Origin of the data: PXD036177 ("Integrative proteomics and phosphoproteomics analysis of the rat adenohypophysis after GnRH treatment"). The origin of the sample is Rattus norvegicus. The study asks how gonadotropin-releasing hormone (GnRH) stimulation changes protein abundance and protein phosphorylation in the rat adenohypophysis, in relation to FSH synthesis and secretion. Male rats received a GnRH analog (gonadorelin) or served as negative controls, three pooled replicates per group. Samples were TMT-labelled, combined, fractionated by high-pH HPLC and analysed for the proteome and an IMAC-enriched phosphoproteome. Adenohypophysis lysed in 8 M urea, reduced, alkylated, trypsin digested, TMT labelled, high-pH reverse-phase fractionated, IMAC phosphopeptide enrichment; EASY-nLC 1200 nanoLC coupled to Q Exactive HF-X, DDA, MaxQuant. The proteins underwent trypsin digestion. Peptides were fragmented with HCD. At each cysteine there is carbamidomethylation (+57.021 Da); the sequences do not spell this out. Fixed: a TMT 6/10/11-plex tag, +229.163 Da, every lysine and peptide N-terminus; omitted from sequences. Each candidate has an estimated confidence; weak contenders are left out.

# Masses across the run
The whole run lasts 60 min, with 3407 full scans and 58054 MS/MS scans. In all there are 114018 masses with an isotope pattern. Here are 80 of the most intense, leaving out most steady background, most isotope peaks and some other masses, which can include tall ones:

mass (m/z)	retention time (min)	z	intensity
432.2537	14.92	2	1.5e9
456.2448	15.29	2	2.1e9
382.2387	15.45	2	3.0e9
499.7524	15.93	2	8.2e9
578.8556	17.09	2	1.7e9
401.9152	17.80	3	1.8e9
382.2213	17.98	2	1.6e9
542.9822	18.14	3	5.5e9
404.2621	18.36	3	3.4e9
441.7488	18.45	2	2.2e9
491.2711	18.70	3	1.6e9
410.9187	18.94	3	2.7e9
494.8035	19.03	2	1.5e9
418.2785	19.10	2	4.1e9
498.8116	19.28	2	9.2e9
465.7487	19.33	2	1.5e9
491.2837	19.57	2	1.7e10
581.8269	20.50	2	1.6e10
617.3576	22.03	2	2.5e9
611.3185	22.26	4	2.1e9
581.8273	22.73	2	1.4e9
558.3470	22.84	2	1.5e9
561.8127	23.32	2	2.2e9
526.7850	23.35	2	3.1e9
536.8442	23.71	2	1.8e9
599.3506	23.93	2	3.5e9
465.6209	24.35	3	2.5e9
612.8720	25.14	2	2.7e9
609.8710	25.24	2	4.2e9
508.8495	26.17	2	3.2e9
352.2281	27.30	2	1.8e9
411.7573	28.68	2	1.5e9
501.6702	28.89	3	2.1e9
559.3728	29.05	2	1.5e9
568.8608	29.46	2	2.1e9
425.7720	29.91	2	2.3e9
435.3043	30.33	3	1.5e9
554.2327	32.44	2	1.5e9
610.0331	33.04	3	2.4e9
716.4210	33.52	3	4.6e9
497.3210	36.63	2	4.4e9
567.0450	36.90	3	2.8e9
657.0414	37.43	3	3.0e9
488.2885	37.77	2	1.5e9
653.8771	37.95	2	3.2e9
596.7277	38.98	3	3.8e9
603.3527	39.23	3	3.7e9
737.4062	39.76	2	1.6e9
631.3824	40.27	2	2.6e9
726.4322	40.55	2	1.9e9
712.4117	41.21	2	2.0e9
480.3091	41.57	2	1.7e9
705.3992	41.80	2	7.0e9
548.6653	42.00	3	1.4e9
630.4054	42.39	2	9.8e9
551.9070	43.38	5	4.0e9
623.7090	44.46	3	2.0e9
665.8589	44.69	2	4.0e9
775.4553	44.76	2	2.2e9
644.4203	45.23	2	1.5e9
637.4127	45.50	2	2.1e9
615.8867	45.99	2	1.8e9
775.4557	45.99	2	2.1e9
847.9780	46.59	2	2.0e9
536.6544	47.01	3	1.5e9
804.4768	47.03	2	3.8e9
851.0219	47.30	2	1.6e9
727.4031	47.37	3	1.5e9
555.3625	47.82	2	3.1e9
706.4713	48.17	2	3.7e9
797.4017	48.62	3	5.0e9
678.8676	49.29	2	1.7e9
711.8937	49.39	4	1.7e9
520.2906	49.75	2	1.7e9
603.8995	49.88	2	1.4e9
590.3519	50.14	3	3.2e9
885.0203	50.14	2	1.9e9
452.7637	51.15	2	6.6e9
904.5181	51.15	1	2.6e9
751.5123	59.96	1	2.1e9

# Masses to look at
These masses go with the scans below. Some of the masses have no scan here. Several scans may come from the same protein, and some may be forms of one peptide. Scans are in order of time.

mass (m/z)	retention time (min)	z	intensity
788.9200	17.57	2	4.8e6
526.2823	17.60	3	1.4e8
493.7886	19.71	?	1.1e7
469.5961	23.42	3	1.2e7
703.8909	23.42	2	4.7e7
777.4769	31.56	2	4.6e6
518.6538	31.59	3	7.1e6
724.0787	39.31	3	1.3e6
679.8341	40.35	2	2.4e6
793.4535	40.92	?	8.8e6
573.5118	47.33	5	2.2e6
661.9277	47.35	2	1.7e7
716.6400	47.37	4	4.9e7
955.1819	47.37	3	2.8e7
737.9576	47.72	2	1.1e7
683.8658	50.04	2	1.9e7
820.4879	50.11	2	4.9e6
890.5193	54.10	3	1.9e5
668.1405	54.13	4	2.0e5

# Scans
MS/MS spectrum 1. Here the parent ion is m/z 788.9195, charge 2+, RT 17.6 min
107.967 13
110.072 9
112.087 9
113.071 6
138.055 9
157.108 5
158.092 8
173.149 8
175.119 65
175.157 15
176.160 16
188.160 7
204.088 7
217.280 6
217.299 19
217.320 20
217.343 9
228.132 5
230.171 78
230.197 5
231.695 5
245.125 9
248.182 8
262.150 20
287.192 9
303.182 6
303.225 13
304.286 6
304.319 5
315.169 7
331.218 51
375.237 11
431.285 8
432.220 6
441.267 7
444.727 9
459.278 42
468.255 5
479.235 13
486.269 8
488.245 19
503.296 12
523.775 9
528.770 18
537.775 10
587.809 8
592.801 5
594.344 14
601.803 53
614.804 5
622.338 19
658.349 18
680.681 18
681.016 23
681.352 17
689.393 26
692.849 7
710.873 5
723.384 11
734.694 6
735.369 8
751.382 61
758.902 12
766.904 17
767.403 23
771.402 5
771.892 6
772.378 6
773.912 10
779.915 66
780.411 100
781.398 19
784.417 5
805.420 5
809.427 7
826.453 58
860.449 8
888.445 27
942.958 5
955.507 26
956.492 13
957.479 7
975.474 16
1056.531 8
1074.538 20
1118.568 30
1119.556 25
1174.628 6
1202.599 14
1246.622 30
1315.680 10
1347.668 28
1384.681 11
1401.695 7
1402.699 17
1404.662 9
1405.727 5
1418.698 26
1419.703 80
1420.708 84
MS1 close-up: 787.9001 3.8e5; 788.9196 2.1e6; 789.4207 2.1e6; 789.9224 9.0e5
Candidate sequences:
  TQYEHSVQISR, probability 0.99
Fragment ions:
110.072	immonium H
112.087	immonium R-17
157.108	y1-18
158.092	y1-17
175.119	y1
228.132	int VQ
230.171	intact tag
245.125	y2-17
262.150	y2
303.225	a1
315.169	int SVQ
331.218	b1
375.237	y3
431.285	a2
441.267	b2-18
444.727	b5^2
459.278	b2
479.235	b6-18^2
486.269	y4-17
488.245	b6^2
503.296	y4
528.770	b7-18^2
537.775	b7^2
592.801	b8-18^2
594.344	a3
601.803	b8^2
614.804	y10-18^2
622.338	b3
658.349	b9^2
689.393	y6
692.849	b10-18^2
723.384	a4
751.382	b4
779.915	precursor-18^2
780.411	precursor-17^2
809.427	y7-17
826.453	y7
860.449	a5
888.445	b5
955.507	y8
957.479	b6-18
975.474	b6
1056.531	b7-18
1074.538	b7
1118.568	y9
1202.599	b8
1246.622	y10
1315.680	b9
1384.681	b10-18
1402.699	b10

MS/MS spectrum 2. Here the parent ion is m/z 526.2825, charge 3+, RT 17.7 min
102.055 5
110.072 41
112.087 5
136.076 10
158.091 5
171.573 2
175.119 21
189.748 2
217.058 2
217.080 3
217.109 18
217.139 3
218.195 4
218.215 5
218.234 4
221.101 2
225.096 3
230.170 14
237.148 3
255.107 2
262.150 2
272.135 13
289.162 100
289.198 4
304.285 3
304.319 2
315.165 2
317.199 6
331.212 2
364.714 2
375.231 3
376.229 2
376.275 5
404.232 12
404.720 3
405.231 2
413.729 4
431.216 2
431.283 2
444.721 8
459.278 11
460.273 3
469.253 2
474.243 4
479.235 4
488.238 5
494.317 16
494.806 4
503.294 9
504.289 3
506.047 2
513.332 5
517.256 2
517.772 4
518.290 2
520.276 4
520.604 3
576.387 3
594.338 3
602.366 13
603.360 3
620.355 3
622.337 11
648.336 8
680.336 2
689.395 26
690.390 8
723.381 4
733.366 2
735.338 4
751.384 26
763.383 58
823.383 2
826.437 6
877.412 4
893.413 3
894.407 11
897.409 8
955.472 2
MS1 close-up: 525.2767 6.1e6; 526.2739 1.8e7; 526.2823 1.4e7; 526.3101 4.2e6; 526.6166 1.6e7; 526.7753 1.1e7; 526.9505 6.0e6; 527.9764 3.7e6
The same neutral mass as scan 1, in a different charge state and at about the same time. Shared peaks include scan 1's b5^2, b6^2, y1, y2, y3, y4, y6 and y7.
Candidate sequences:
  TQYEHSVQISR, probability 0.99
Fragment ions:
102.055	immonium E
110.072	immonium H
112.087	immonium R-17
136.076	immonium Y
158.091	y1-17
175.119	y1
230.170	intact tag
262.150	y2
315.165	int SVQ
331.212	b1
375.231	y3
404.720	y7-18^2
413.729	y7^2
431.283	a2
444.721	b5^2
459.278	b2
469.253	y8-18^2
479.235	b6-18^2
488.238	b6^2
503.294	y4
520.276	precursor-18^3
520.604	precursor-17^3
594.338	a3
602.366	y5
622.337	b3
689.395	y6
723.381	a4
733.366	b4-18
751.384	b4
826.437	y7

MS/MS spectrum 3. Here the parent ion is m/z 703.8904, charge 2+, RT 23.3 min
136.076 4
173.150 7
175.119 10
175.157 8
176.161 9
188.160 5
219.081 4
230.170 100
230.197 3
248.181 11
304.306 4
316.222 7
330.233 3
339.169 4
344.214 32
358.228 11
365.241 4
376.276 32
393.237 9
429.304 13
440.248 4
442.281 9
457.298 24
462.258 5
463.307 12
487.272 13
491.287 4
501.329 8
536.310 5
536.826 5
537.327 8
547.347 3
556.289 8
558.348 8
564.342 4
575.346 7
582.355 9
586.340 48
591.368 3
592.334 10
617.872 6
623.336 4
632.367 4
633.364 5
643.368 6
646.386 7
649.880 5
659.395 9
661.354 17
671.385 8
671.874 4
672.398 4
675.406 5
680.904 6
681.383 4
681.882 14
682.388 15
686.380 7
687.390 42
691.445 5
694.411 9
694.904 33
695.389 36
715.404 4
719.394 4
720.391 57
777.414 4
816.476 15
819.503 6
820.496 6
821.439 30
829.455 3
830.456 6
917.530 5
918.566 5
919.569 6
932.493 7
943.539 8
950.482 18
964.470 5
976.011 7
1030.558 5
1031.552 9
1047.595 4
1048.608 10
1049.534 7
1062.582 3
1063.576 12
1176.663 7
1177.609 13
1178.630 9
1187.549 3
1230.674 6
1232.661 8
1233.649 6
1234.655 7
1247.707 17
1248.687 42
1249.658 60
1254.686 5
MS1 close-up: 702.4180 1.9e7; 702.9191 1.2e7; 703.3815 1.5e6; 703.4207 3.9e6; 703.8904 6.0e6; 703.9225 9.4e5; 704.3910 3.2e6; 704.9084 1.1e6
Candidate sequences:
  NLETPSCK, probability 0.99
Fragment ions:
230.170	intact tag
316.222	a1
344.214	b1
376.276	y1
429.304	a2
457.298	b2
536.310	y2
558.348	a3
586.340	b3
623.336	y3
659.395	a4
687.390	b4
720.391	y4
821.439	y5
950.482	y6
1063.576	y7

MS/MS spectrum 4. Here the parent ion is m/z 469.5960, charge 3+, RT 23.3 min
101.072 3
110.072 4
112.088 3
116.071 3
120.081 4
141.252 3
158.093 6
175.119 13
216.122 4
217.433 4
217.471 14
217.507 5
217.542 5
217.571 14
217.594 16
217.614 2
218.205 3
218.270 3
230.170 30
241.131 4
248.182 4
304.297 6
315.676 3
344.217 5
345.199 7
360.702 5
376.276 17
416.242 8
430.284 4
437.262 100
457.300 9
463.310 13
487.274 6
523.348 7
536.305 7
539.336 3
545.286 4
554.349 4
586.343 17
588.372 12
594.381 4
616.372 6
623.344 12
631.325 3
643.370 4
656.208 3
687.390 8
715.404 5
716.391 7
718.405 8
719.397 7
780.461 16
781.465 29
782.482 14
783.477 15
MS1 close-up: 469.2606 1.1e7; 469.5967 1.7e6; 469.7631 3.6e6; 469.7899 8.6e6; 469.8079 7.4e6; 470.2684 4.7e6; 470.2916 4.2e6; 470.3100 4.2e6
The same neutral mass as scan 3, in a different charge state and at about the same time. Shared peaks include scan 3's b1, b2, b3, b4, y1, y2 and y3.
Candidate sequences:
  NLETPSCK, probability 0.99
Fragment ions:
230.170	intact tag
344.217	b1
360.702	y4^2
376.276	y1
457.300	b2
536.305	y2
586.343	b3
623.344	y3
687.390	b4

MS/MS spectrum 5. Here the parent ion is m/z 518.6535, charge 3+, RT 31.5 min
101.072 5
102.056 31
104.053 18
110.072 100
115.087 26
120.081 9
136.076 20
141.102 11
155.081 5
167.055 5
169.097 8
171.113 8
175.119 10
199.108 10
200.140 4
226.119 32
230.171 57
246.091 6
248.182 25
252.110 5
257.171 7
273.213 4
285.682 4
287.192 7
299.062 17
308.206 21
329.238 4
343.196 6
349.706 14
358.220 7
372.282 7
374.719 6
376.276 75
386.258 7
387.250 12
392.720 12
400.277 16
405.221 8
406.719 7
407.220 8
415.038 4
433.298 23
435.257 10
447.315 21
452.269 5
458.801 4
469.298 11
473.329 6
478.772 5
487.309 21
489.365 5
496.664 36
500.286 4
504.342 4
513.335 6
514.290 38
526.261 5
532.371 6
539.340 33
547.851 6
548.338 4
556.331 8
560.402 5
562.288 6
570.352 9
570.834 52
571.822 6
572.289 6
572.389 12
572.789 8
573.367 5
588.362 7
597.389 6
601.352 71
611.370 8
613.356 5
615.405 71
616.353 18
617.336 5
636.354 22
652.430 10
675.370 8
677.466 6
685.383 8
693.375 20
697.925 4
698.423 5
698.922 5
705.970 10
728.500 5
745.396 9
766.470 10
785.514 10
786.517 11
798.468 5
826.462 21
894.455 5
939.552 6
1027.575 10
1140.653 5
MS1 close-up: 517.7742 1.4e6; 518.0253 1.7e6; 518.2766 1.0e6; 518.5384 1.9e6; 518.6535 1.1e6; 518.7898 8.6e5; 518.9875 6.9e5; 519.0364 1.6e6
Candidate sequences:
  VTGNPQLPAAK, probability 0.99
Fragment ions:
101.072	immonium Q
230.171	intact tag
308.206	y4^2
329.238	b1
376.276	y1
447.315	y2
469.298	b3-18
487.309	b3
597.389	y4-18
601.352	b4
613.356	y10^2
615.405	y4
798.468	a6
826.462	b6
939.552	b7

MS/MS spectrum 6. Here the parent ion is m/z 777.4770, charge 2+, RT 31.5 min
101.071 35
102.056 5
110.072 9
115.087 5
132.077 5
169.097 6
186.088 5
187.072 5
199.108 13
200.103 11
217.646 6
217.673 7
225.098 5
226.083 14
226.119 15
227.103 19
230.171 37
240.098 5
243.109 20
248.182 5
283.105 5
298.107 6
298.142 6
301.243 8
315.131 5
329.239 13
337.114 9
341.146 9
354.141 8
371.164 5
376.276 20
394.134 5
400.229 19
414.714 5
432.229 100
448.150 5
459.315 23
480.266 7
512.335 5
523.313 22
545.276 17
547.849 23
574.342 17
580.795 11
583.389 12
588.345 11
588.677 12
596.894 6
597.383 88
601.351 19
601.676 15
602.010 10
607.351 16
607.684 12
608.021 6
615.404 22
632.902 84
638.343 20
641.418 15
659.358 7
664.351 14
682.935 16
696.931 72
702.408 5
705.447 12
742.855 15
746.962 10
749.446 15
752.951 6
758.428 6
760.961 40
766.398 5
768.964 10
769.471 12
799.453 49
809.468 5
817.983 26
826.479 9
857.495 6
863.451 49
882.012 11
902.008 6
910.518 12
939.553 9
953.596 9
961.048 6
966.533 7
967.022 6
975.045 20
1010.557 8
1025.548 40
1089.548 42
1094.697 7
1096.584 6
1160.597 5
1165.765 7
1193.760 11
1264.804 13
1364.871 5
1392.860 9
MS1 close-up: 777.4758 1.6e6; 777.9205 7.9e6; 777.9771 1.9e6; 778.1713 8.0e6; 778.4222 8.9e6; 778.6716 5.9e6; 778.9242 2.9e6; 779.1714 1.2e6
Same neutral mass as scan 5, at another charge and at about the same time. Shared peaks include scan 5's b1, b4, b7, y1 and y4.
Candidate sequences:
  VTGNPQLPAAK, probability 0.90
Fragment ions:
101.071	immonium Q
230.171	intact tag
301.243	a1
329.239	b1
376.276	y1
459.315	a3
601.351	b4
615.404	y4
768.964	precursor-17^2
769.471	precursor-17^2 M+1
939.553	b7
953.596	y7

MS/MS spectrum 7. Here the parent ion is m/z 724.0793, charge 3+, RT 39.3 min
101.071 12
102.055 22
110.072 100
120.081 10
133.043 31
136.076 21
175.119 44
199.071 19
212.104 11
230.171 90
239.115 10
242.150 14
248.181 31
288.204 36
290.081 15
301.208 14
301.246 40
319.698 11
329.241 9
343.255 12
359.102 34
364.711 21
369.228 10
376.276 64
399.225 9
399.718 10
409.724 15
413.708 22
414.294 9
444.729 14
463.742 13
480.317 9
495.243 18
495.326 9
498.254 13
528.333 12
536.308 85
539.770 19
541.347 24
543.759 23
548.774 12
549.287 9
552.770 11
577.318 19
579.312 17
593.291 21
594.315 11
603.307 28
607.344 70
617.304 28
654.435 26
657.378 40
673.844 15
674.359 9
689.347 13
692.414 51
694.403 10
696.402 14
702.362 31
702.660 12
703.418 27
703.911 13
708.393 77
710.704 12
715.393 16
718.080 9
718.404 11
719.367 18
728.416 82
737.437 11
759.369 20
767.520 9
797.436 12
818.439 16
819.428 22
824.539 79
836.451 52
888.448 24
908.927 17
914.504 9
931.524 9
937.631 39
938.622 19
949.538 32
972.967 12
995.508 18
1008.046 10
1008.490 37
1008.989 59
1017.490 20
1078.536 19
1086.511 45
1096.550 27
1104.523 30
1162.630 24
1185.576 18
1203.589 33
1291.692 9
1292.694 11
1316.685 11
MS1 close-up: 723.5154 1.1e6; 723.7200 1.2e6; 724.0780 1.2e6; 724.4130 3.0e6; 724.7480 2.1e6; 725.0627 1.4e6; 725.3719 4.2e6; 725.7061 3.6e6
Candidate sequences:
  LHQEEETHLGILGPVIR, probability 0.99
Fragment ions:
101.071	immonium Q
102.055	immonium E
110.072	immonium H
175.119	y1
230.171	intact tag
288.204	y2
343.255	b1
480.317	b2
498.254	b6^2
539.770	b7-18^2
541.347	y5
548.774	b7^2
617.304	b8^2
654.435	y6
673.844	b9^2
702.362	b10^2
708.393	y13-18^2
718.080	precursor-18^3
718.404	precursor-17^3
767.520	y7
824.539	y8
914.504	y16^2
937.631	y9
995.508	b6
1078.536	b7-18
1096.550	b7

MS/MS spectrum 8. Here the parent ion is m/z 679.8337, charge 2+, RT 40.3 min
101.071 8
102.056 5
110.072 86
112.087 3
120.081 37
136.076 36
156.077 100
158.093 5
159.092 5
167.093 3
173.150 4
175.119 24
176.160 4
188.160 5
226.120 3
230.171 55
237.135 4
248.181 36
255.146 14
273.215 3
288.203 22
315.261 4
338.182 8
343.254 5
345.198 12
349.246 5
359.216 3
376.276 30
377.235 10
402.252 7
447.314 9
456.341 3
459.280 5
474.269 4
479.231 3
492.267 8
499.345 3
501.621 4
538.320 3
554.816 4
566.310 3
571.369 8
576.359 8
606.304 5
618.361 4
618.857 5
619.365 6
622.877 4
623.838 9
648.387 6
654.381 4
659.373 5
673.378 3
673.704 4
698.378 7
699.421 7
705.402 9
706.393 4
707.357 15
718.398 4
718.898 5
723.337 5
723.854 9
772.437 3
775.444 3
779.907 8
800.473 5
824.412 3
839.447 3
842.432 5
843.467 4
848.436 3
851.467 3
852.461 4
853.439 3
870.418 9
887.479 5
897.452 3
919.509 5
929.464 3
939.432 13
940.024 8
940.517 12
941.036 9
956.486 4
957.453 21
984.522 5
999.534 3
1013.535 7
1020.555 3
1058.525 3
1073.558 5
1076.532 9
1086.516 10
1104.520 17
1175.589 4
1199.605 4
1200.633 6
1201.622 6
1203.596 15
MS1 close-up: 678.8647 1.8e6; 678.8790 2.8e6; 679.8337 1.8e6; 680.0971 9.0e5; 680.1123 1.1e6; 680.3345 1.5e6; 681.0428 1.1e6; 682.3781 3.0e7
Candidate sequences:
  FDNTYSFVH, probability 0.99
Fragment ions:
110.072	immonium H
120.081	immonium F
136.076	immonium Y
156.077	y1
230.171	intact tag
237.135	y2-18
255.146	y2
349.246	a1
377.235	b1
492.267	b2
606.304	b3
707.357	b4
870.418	b5
929.464	a6
939.432	b6-18
957.453	b6
1076.532	a7
1086.516	b7-18
1104.520	b7
1175.589	a8
1203.596	b8

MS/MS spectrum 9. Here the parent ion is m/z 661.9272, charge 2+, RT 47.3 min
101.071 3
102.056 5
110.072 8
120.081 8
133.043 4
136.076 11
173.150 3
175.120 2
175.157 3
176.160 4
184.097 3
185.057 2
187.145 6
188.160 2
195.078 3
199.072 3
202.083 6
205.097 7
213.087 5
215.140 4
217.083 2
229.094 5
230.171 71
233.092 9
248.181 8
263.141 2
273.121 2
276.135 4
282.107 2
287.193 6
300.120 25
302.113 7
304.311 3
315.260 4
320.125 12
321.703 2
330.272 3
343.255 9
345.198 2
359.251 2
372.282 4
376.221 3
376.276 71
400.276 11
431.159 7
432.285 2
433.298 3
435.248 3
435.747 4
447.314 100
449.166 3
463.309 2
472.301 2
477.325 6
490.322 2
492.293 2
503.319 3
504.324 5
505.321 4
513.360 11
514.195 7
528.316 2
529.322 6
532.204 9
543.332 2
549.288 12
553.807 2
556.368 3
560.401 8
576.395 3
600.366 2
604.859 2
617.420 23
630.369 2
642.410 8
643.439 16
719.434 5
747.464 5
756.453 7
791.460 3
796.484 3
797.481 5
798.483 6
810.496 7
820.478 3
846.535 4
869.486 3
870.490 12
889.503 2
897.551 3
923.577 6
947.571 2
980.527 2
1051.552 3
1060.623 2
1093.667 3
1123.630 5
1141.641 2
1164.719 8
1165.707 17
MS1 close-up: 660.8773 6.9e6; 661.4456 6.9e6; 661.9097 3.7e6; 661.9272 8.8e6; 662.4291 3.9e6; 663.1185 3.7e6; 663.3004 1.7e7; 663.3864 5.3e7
Candidate sequences:
  GLLFSVTK, probability 0.98
Fragment ions:
120.081	immonium F
230.171	intact tag
287.193	b1
359.251	y1-17
372.282	a2
376.276	y1
400.276	b2
477.325	y2
513.360	b3
576.395	y3
747.464	b5
810.496	y5
846.535	b6
923.577	y6
947.571	b7

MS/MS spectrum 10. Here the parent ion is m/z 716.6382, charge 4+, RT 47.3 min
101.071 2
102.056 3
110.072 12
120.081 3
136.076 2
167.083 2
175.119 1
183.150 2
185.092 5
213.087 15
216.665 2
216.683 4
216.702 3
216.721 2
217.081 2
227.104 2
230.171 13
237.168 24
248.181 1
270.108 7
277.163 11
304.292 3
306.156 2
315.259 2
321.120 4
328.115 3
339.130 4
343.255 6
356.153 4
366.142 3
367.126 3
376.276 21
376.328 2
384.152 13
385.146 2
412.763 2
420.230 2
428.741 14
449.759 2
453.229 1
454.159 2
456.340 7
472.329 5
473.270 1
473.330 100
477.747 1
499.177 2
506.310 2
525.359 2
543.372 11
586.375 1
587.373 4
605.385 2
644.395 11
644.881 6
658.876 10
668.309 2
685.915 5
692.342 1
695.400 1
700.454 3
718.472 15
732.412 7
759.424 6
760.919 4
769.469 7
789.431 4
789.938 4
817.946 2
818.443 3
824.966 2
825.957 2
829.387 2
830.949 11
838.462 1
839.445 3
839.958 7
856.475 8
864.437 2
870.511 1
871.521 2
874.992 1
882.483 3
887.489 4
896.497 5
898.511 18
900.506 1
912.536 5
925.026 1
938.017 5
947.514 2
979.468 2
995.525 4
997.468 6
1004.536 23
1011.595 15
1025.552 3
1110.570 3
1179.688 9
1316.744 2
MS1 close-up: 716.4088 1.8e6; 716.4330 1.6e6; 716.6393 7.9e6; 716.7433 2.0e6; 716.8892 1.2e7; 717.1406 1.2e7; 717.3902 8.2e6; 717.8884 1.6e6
Candidate sequences:
  LISPEELPAHFGGTLTDPDGNPK, probability 0.99
Fragment ions:
102.056	immonium E
110.072	immonium H
120.081	immonium F
167.083	int SP-18
185.092	int SP
213.087	int DP
217.081	int TD
227.104	int PE
230.171	intact tag
237.168	y2^2
270.108	int PDG
306.156	int PAH
315.259	a1
328.115	int DPD
343.255	b1
376.276	y1
384.152	int PDGN
420.230	y6-17^2
428.741	y6^2
453.229	int PAHF
456.340	b2
473.330	y2
477.747	y7-17^2
525.359	b3-18
543.372	b3
587.373	y3
644.395	y4
658.876	b10^2
732.412	b11^2
759.424	y5
760.919	b12^2
769.469	b5
789.431	b13^2
789.938	b13^2 M+1
830.949	b14-18^2
838.462	y6-18
839.445	y6-17
839.958	b14^2
856.475	y6
870.511	a6
887.489	b15-18^2
896.497	b15^2
898.511	b6
938.017	b16-18^2
995.525	b17-18^2
1004.536	b17^2
1011.595	b7
1110.570	b19^2
1179.688	b9
1316.744	b10

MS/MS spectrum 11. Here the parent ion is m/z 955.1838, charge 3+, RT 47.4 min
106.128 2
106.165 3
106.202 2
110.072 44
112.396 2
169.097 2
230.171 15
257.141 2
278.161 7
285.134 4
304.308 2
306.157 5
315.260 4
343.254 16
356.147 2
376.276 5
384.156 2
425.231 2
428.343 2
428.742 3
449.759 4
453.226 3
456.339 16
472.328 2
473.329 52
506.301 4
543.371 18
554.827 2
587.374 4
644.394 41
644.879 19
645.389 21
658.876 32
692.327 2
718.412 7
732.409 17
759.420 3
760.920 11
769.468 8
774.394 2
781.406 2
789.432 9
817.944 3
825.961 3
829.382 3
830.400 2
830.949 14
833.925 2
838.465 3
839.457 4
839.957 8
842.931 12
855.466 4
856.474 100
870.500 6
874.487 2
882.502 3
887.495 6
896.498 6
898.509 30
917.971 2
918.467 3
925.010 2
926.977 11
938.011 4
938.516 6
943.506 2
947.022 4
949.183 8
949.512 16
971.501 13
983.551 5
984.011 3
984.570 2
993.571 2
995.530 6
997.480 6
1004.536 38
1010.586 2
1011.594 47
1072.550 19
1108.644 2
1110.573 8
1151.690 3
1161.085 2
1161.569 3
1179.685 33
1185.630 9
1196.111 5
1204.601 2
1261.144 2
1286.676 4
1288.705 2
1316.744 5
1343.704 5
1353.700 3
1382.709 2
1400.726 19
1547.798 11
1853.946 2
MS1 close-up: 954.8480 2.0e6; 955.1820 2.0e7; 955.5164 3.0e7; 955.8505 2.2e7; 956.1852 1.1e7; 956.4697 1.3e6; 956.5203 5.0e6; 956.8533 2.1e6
The same neutral mass as scan 10, in a different charge state and at about the same time. The peaks in common include scan 10's b19^2, y1, y2, y3, y4, y5, y6 and y6^2.
Candidate sequences:
  LISPEELPAHFGGTLTDPDGNPK, probability 0.99
Fragment ions:
110.072	immonium H
169.097	int PA
230.171	intact tag
257.141	int HF-28
285.134	int HF
306.157	int PAH
315.260	a1
343.254	b1
356.147	int PEE
376.276	y1
428.343	a2
428.742	y6^2
453.226	int PAHF
456.339	b2
473.329	y2
543.371	b3
587.374	y3
644.394	y4
658.876	b10^2
732.409	b11^2
759.420	y5
760.920	b12^2
769.468	b5
774.394	y13^2
789.432	b13^2
830.949	b14-18^2
833.925	y14-18^2
838.465	y6-18
839.957	b14^2
842.931	y14^2
856.474	y6
887.495	b15-18^2
896.498	b15^2
898.509	b6
917.971	y16-18^2
918.467	y16-17^2
926.977	y16^2
938.011	b16-18^2
938.516	b16-18^2 M+1
947.022	b16^2
949.183	precursor-18^3
949.512	precursor-17^3
971.501	y7
995.530	b17-18^2
1004.536	b17^2
1011.594	b7
1072.550	y8
1108.644	b8
1110.573	b19^2
1151.690	a9
1161.085	y20^2
1179.685	b9
1185.630	y9
1196.111	b21^2
1204.601	y21^2
1261.144	y22^2
1286.676	y10
1316.744	b10
1343.704	y11
1382.709	y12-18
1400.726	y12
1547.798	y13

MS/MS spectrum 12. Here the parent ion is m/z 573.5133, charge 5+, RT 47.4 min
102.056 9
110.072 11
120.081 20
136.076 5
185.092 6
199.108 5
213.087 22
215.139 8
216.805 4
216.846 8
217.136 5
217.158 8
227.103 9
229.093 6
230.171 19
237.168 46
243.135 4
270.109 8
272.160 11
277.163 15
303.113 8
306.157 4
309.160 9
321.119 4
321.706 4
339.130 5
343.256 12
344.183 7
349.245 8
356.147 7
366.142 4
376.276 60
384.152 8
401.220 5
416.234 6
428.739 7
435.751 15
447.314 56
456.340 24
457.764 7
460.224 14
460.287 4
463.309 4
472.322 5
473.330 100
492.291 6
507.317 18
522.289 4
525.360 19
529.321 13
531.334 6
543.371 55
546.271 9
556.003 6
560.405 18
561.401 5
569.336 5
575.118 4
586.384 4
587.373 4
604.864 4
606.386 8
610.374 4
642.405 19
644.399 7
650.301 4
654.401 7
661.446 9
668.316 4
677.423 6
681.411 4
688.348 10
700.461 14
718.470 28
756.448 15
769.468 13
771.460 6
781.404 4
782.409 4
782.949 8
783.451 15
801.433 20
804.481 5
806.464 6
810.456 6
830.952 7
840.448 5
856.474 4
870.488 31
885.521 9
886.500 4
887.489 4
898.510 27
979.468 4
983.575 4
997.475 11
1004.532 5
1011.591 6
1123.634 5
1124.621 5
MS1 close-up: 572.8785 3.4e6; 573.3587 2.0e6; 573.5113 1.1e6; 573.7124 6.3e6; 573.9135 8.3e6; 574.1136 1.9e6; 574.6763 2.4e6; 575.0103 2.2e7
The same neutral mass as scan 11, at another charge and at about the same time. The peaks in common include scan 11's b7, b17^2, y1, y2, y3, y4, y6 and y6^2.
Candidate sequences:
  LISPEELPAHFGGTLTDPDGNPK, probability 0.99
Fragment ions:
102.056	immonium E
110.072	immonium H
120.081	immonium F
230.171	intact tag
237.168	y2^2
270.109	int PDG
272.160	int GTL
306.157	int PAH
343.256	b1
356.147	int PEE
376.276	y1
384.152	int PDGN
428.739	y6^2
456.340	b2
473.330	y2
525.360	b3-18
543.371	b3
587.373	y3
644.399	y4
769.468	b5
830.952	b14-18^2
856.474	y6
887.489	b15-18^2
898.510	b6
1004.532	b17^2
1011.591	b7
Probably mixed in: GSQADLIEAVMK, charge 3, m/z 574.00; its peaks: y2 507.317, y3 606.386, y4 677.423, b5 688.348, b6 801.433, y5 806.464

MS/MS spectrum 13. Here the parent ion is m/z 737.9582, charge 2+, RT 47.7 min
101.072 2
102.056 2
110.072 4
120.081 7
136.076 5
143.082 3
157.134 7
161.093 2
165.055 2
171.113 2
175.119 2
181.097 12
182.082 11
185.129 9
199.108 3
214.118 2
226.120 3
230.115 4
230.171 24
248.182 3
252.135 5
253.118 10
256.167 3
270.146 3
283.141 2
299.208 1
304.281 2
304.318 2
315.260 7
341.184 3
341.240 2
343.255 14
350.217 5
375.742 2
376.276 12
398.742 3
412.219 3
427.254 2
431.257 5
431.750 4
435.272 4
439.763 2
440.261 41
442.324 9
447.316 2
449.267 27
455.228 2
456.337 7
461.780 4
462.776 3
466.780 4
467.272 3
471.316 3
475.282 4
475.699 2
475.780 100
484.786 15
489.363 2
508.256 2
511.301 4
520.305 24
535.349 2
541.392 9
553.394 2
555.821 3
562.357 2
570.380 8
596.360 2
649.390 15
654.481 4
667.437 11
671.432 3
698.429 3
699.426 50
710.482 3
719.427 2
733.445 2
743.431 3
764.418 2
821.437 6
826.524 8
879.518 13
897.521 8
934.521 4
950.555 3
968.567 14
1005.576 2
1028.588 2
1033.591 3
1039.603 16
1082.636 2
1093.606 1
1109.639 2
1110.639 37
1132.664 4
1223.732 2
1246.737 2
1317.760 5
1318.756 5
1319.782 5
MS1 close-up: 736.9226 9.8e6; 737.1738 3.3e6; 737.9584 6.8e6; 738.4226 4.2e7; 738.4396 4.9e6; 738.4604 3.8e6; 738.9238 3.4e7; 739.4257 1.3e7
Candidate sequences:
  IVVLGN(+0.98)SWK, probability 0.90
Fragment ions:
230.171	intact tag
315.260	a1
343.255	b1
376.276	y1
442.324	b2
541.392	b3
562.357	y2
649.390	y3
654.481	b4
764.418	y4
821.437	y5
826.524	b6
934.521	y6
1033.591	y7
1132.664	y8

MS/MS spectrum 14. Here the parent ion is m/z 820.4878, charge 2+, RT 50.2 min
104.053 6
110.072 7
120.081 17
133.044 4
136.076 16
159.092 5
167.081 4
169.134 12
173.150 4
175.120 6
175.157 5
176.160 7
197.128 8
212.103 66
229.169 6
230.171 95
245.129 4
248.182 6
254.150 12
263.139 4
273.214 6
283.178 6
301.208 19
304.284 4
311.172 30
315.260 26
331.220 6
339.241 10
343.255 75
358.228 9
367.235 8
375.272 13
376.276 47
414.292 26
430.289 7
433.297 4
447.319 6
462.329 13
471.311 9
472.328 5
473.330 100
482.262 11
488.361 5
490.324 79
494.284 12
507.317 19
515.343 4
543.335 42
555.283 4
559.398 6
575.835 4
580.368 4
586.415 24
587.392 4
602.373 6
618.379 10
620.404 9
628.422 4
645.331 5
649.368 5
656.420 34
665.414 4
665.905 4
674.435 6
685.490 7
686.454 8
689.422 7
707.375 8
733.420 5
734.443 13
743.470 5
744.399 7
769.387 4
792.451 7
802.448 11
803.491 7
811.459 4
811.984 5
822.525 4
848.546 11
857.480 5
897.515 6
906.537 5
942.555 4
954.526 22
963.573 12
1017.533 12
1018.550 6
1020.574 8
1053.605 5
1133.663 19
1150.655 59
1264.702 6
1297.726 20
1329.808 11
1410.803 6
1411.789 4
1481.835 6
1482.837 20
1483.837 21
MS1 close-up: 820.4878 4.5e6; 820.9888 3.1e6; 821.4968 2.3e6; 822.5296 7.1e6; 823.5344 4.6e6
Candidate sequences:
  LFPVGYNLMK, probability 0.99
Fragment ions:
104.053	immonium M
120.081	immonium F
136.076	immonium Y
230.171	intact tag
254.150	int PVG
315.260	a1
343.255	b1
376.276	y1
462.329	a2
490.324	b2
507.317	y2
575.835	y8^2
620.404	y3
649.368	y9^2
686.454	b4
734.443	y4
743.470	b5
811.984	precursor-17^2
897.515	y5
906.537	b6
954.526	y6
1020.574	b7
1053.605	y7
1133.663	b8
1150.655	y8
1264.702	b9
1297.726	y9

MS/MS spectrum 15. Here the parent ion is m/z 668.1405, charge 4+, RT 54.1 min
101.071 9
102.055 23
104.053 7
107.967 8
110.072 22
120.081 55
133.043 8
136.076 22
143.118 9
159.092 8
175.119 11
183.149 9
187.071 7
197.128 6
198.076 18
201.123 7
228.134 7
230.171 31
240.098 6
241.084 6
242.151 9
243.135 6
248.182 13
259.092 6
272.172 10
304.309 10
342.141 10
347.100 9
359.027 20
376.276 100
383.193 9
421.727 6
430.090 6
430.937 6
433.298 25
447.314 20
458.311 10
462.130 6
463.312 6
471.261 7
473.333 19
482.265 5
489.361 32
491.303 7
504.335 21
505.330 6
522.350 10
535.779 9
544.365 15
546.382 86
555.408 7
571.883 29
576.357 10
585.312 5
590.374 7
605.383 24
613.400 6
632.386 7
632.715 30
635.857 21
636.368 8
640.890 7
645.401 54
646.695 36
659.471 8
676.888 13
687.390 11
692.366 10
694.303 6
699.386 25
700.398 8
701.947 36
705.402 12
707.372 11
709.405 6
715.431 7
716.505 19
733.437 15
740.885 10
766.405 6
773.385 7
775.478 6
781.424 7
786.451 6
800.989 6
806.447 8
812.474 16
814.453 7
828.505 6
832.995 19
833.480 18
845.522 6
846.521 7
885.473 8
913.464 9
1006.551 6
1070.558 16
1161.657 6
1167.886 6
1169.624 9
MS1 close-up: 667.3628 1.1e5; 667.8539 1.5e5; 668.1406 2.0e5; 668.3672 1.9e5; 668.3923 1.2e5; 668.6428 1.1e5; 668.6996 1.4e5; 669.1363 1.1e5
Candidate sequences:
  KIETIVM(+15.99)IFDCEGLGLK, probability 0.99
Fragment ions:
102.055	immonium E
104.053	immonium M
120.081	immonium F
133.043	immonium C(cam)
228.134	int GLG
230.171	intact tag
347.100	int CEG
376.276	y1
462.130	int DCEG
489.361	y2
522.350	b5^2
546.382	y3
571.883	b6^2
645.401	b7^2
659.471	y4
701.947	b8^2
775.478	b9^2
828.505	y6-17
832.995	b10^2
845.522	y6

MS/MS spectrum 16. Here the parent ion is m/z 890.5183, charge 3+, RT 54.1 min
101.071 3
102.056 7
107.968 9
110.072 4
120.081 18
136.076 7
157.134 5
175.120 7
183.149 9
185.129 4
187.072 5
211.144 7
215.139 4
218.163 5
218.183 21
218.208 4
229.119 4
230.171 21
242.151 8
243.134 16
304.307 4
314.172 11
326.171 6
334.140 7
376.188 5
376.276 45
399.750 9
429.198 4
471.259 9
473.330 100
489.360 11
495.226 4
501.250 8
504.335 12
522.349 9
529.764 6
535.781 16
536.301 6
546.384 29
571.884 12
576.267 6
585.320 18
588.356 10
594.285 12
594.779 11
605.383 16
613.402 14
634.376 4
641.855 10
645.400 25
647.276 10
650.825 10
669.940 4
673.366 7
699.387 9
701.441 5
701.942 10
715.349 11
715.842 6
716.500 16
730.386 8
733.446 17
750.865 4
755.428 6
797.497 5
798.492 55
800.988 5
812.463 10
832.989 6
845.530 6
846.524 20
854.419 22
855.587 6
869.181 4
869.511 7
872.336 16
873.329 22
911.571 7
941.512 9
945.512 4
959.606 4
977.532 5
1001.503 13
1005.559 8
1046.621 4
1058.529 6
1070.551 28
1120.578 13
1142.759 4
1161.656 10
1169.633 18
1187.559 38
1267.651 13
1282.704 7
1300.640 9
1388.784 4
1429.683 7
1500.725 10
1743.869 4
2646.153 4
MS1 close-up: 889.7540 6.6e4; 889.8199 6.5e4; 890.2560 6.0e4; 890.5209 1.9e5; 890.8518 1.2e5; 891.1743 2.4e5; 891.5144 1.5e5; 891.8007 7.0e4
The same neutral mass as scan 15, in a different charge state and at about the same time. The peaks in common include scan 15's b6^2, b7^2, b8^2, b10^2, y1, y2, y3 and y6.
Candidate sequences:
  KIETIVM(+15.99)IFDCEGLGLK, probability 0.98
Fragment ions:
102.056	immonium E
120.081	immonium F
230.171	intact tag
376.188	int IFD
376.276	y1
489.360	y2
522.349	b5^2
546.384	y3
571.884	b6^2
645.400	b7^2
701.942	b8^2
832.989	b10^2
845.530	y6
869.181	precursor-64^3
869.511	precursor-64^3 M+1
977.532	b12^2
1005.559	y7
1120.578	y8
1142.759	b6
1267.651	y9
Probably mixed in: PTAAELEEVLQVNSLIQTQK, charge 3, m/z 890.51; its peaks: y2 504.335, y3 605.383, b5 699.387, y4 733.446, y5 846.524, b7 941.512, y6 959.606, b9 1169.633, b10 1282.704

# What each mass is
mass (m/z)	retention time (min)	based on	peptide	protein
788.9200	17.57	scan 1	TQYEHSVQISR	Sec14l3
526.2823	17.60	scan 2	TQYEHSVQISR	Sec14l3
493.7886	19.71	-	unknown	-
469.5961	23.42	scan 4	NLETPSCK	Ak2
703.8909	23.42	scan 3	NLETPSCK	Ak2
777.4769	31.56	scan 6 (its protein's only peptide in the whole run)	VTGNPQLPAAK	Paox (rests on one peptide)
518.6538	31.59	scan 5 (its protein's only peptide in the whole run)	VTGNPQLPAAK	Paox (rests on one peptide)
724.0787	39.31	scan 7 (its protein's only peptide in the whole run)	LHQEEETHLGILGPVIR	Heph (rests on one peptide)
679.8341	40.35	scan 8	FDNTYSFVH	Sec14l3
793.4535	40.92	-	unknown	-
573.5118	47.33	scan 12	LISPEELPAHFGGTLTDPDGNPK	Sec14l3
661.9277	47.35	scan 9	GLLFSVTK	Sec14l3
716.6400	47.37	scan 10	LISPEELPAHFGGTLTDPDGNPK	Sec14l3
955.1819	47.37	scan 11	LISPEELPAHFGGTLTDPDGNPK	Sec14l3
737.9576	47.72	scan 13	IVVLGN(+0.98)SWK	Sec14l3
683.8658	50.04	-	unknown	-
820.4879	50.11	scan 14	LFPVGYNLMK	Sec14l3
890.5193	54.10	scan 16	KIETIVM(+15.99)IFDCEGLGLK	Sec14l3
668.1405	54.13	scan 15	KIETIVM(+15.99)IFDCEGLGLK	Sec14l3

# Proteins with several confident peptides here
- Scans 1, 2, 8, 9, 10, 11, 12, 13, 14, 15 and 16: 7 peptides of SEC14-like protein 3 (Sec14l3, Q9Z1J8). These scans cover residues 110-117, 145-161, 197-206, 217-225, 231-253, 276-286 and 365-373 of its 400 residues.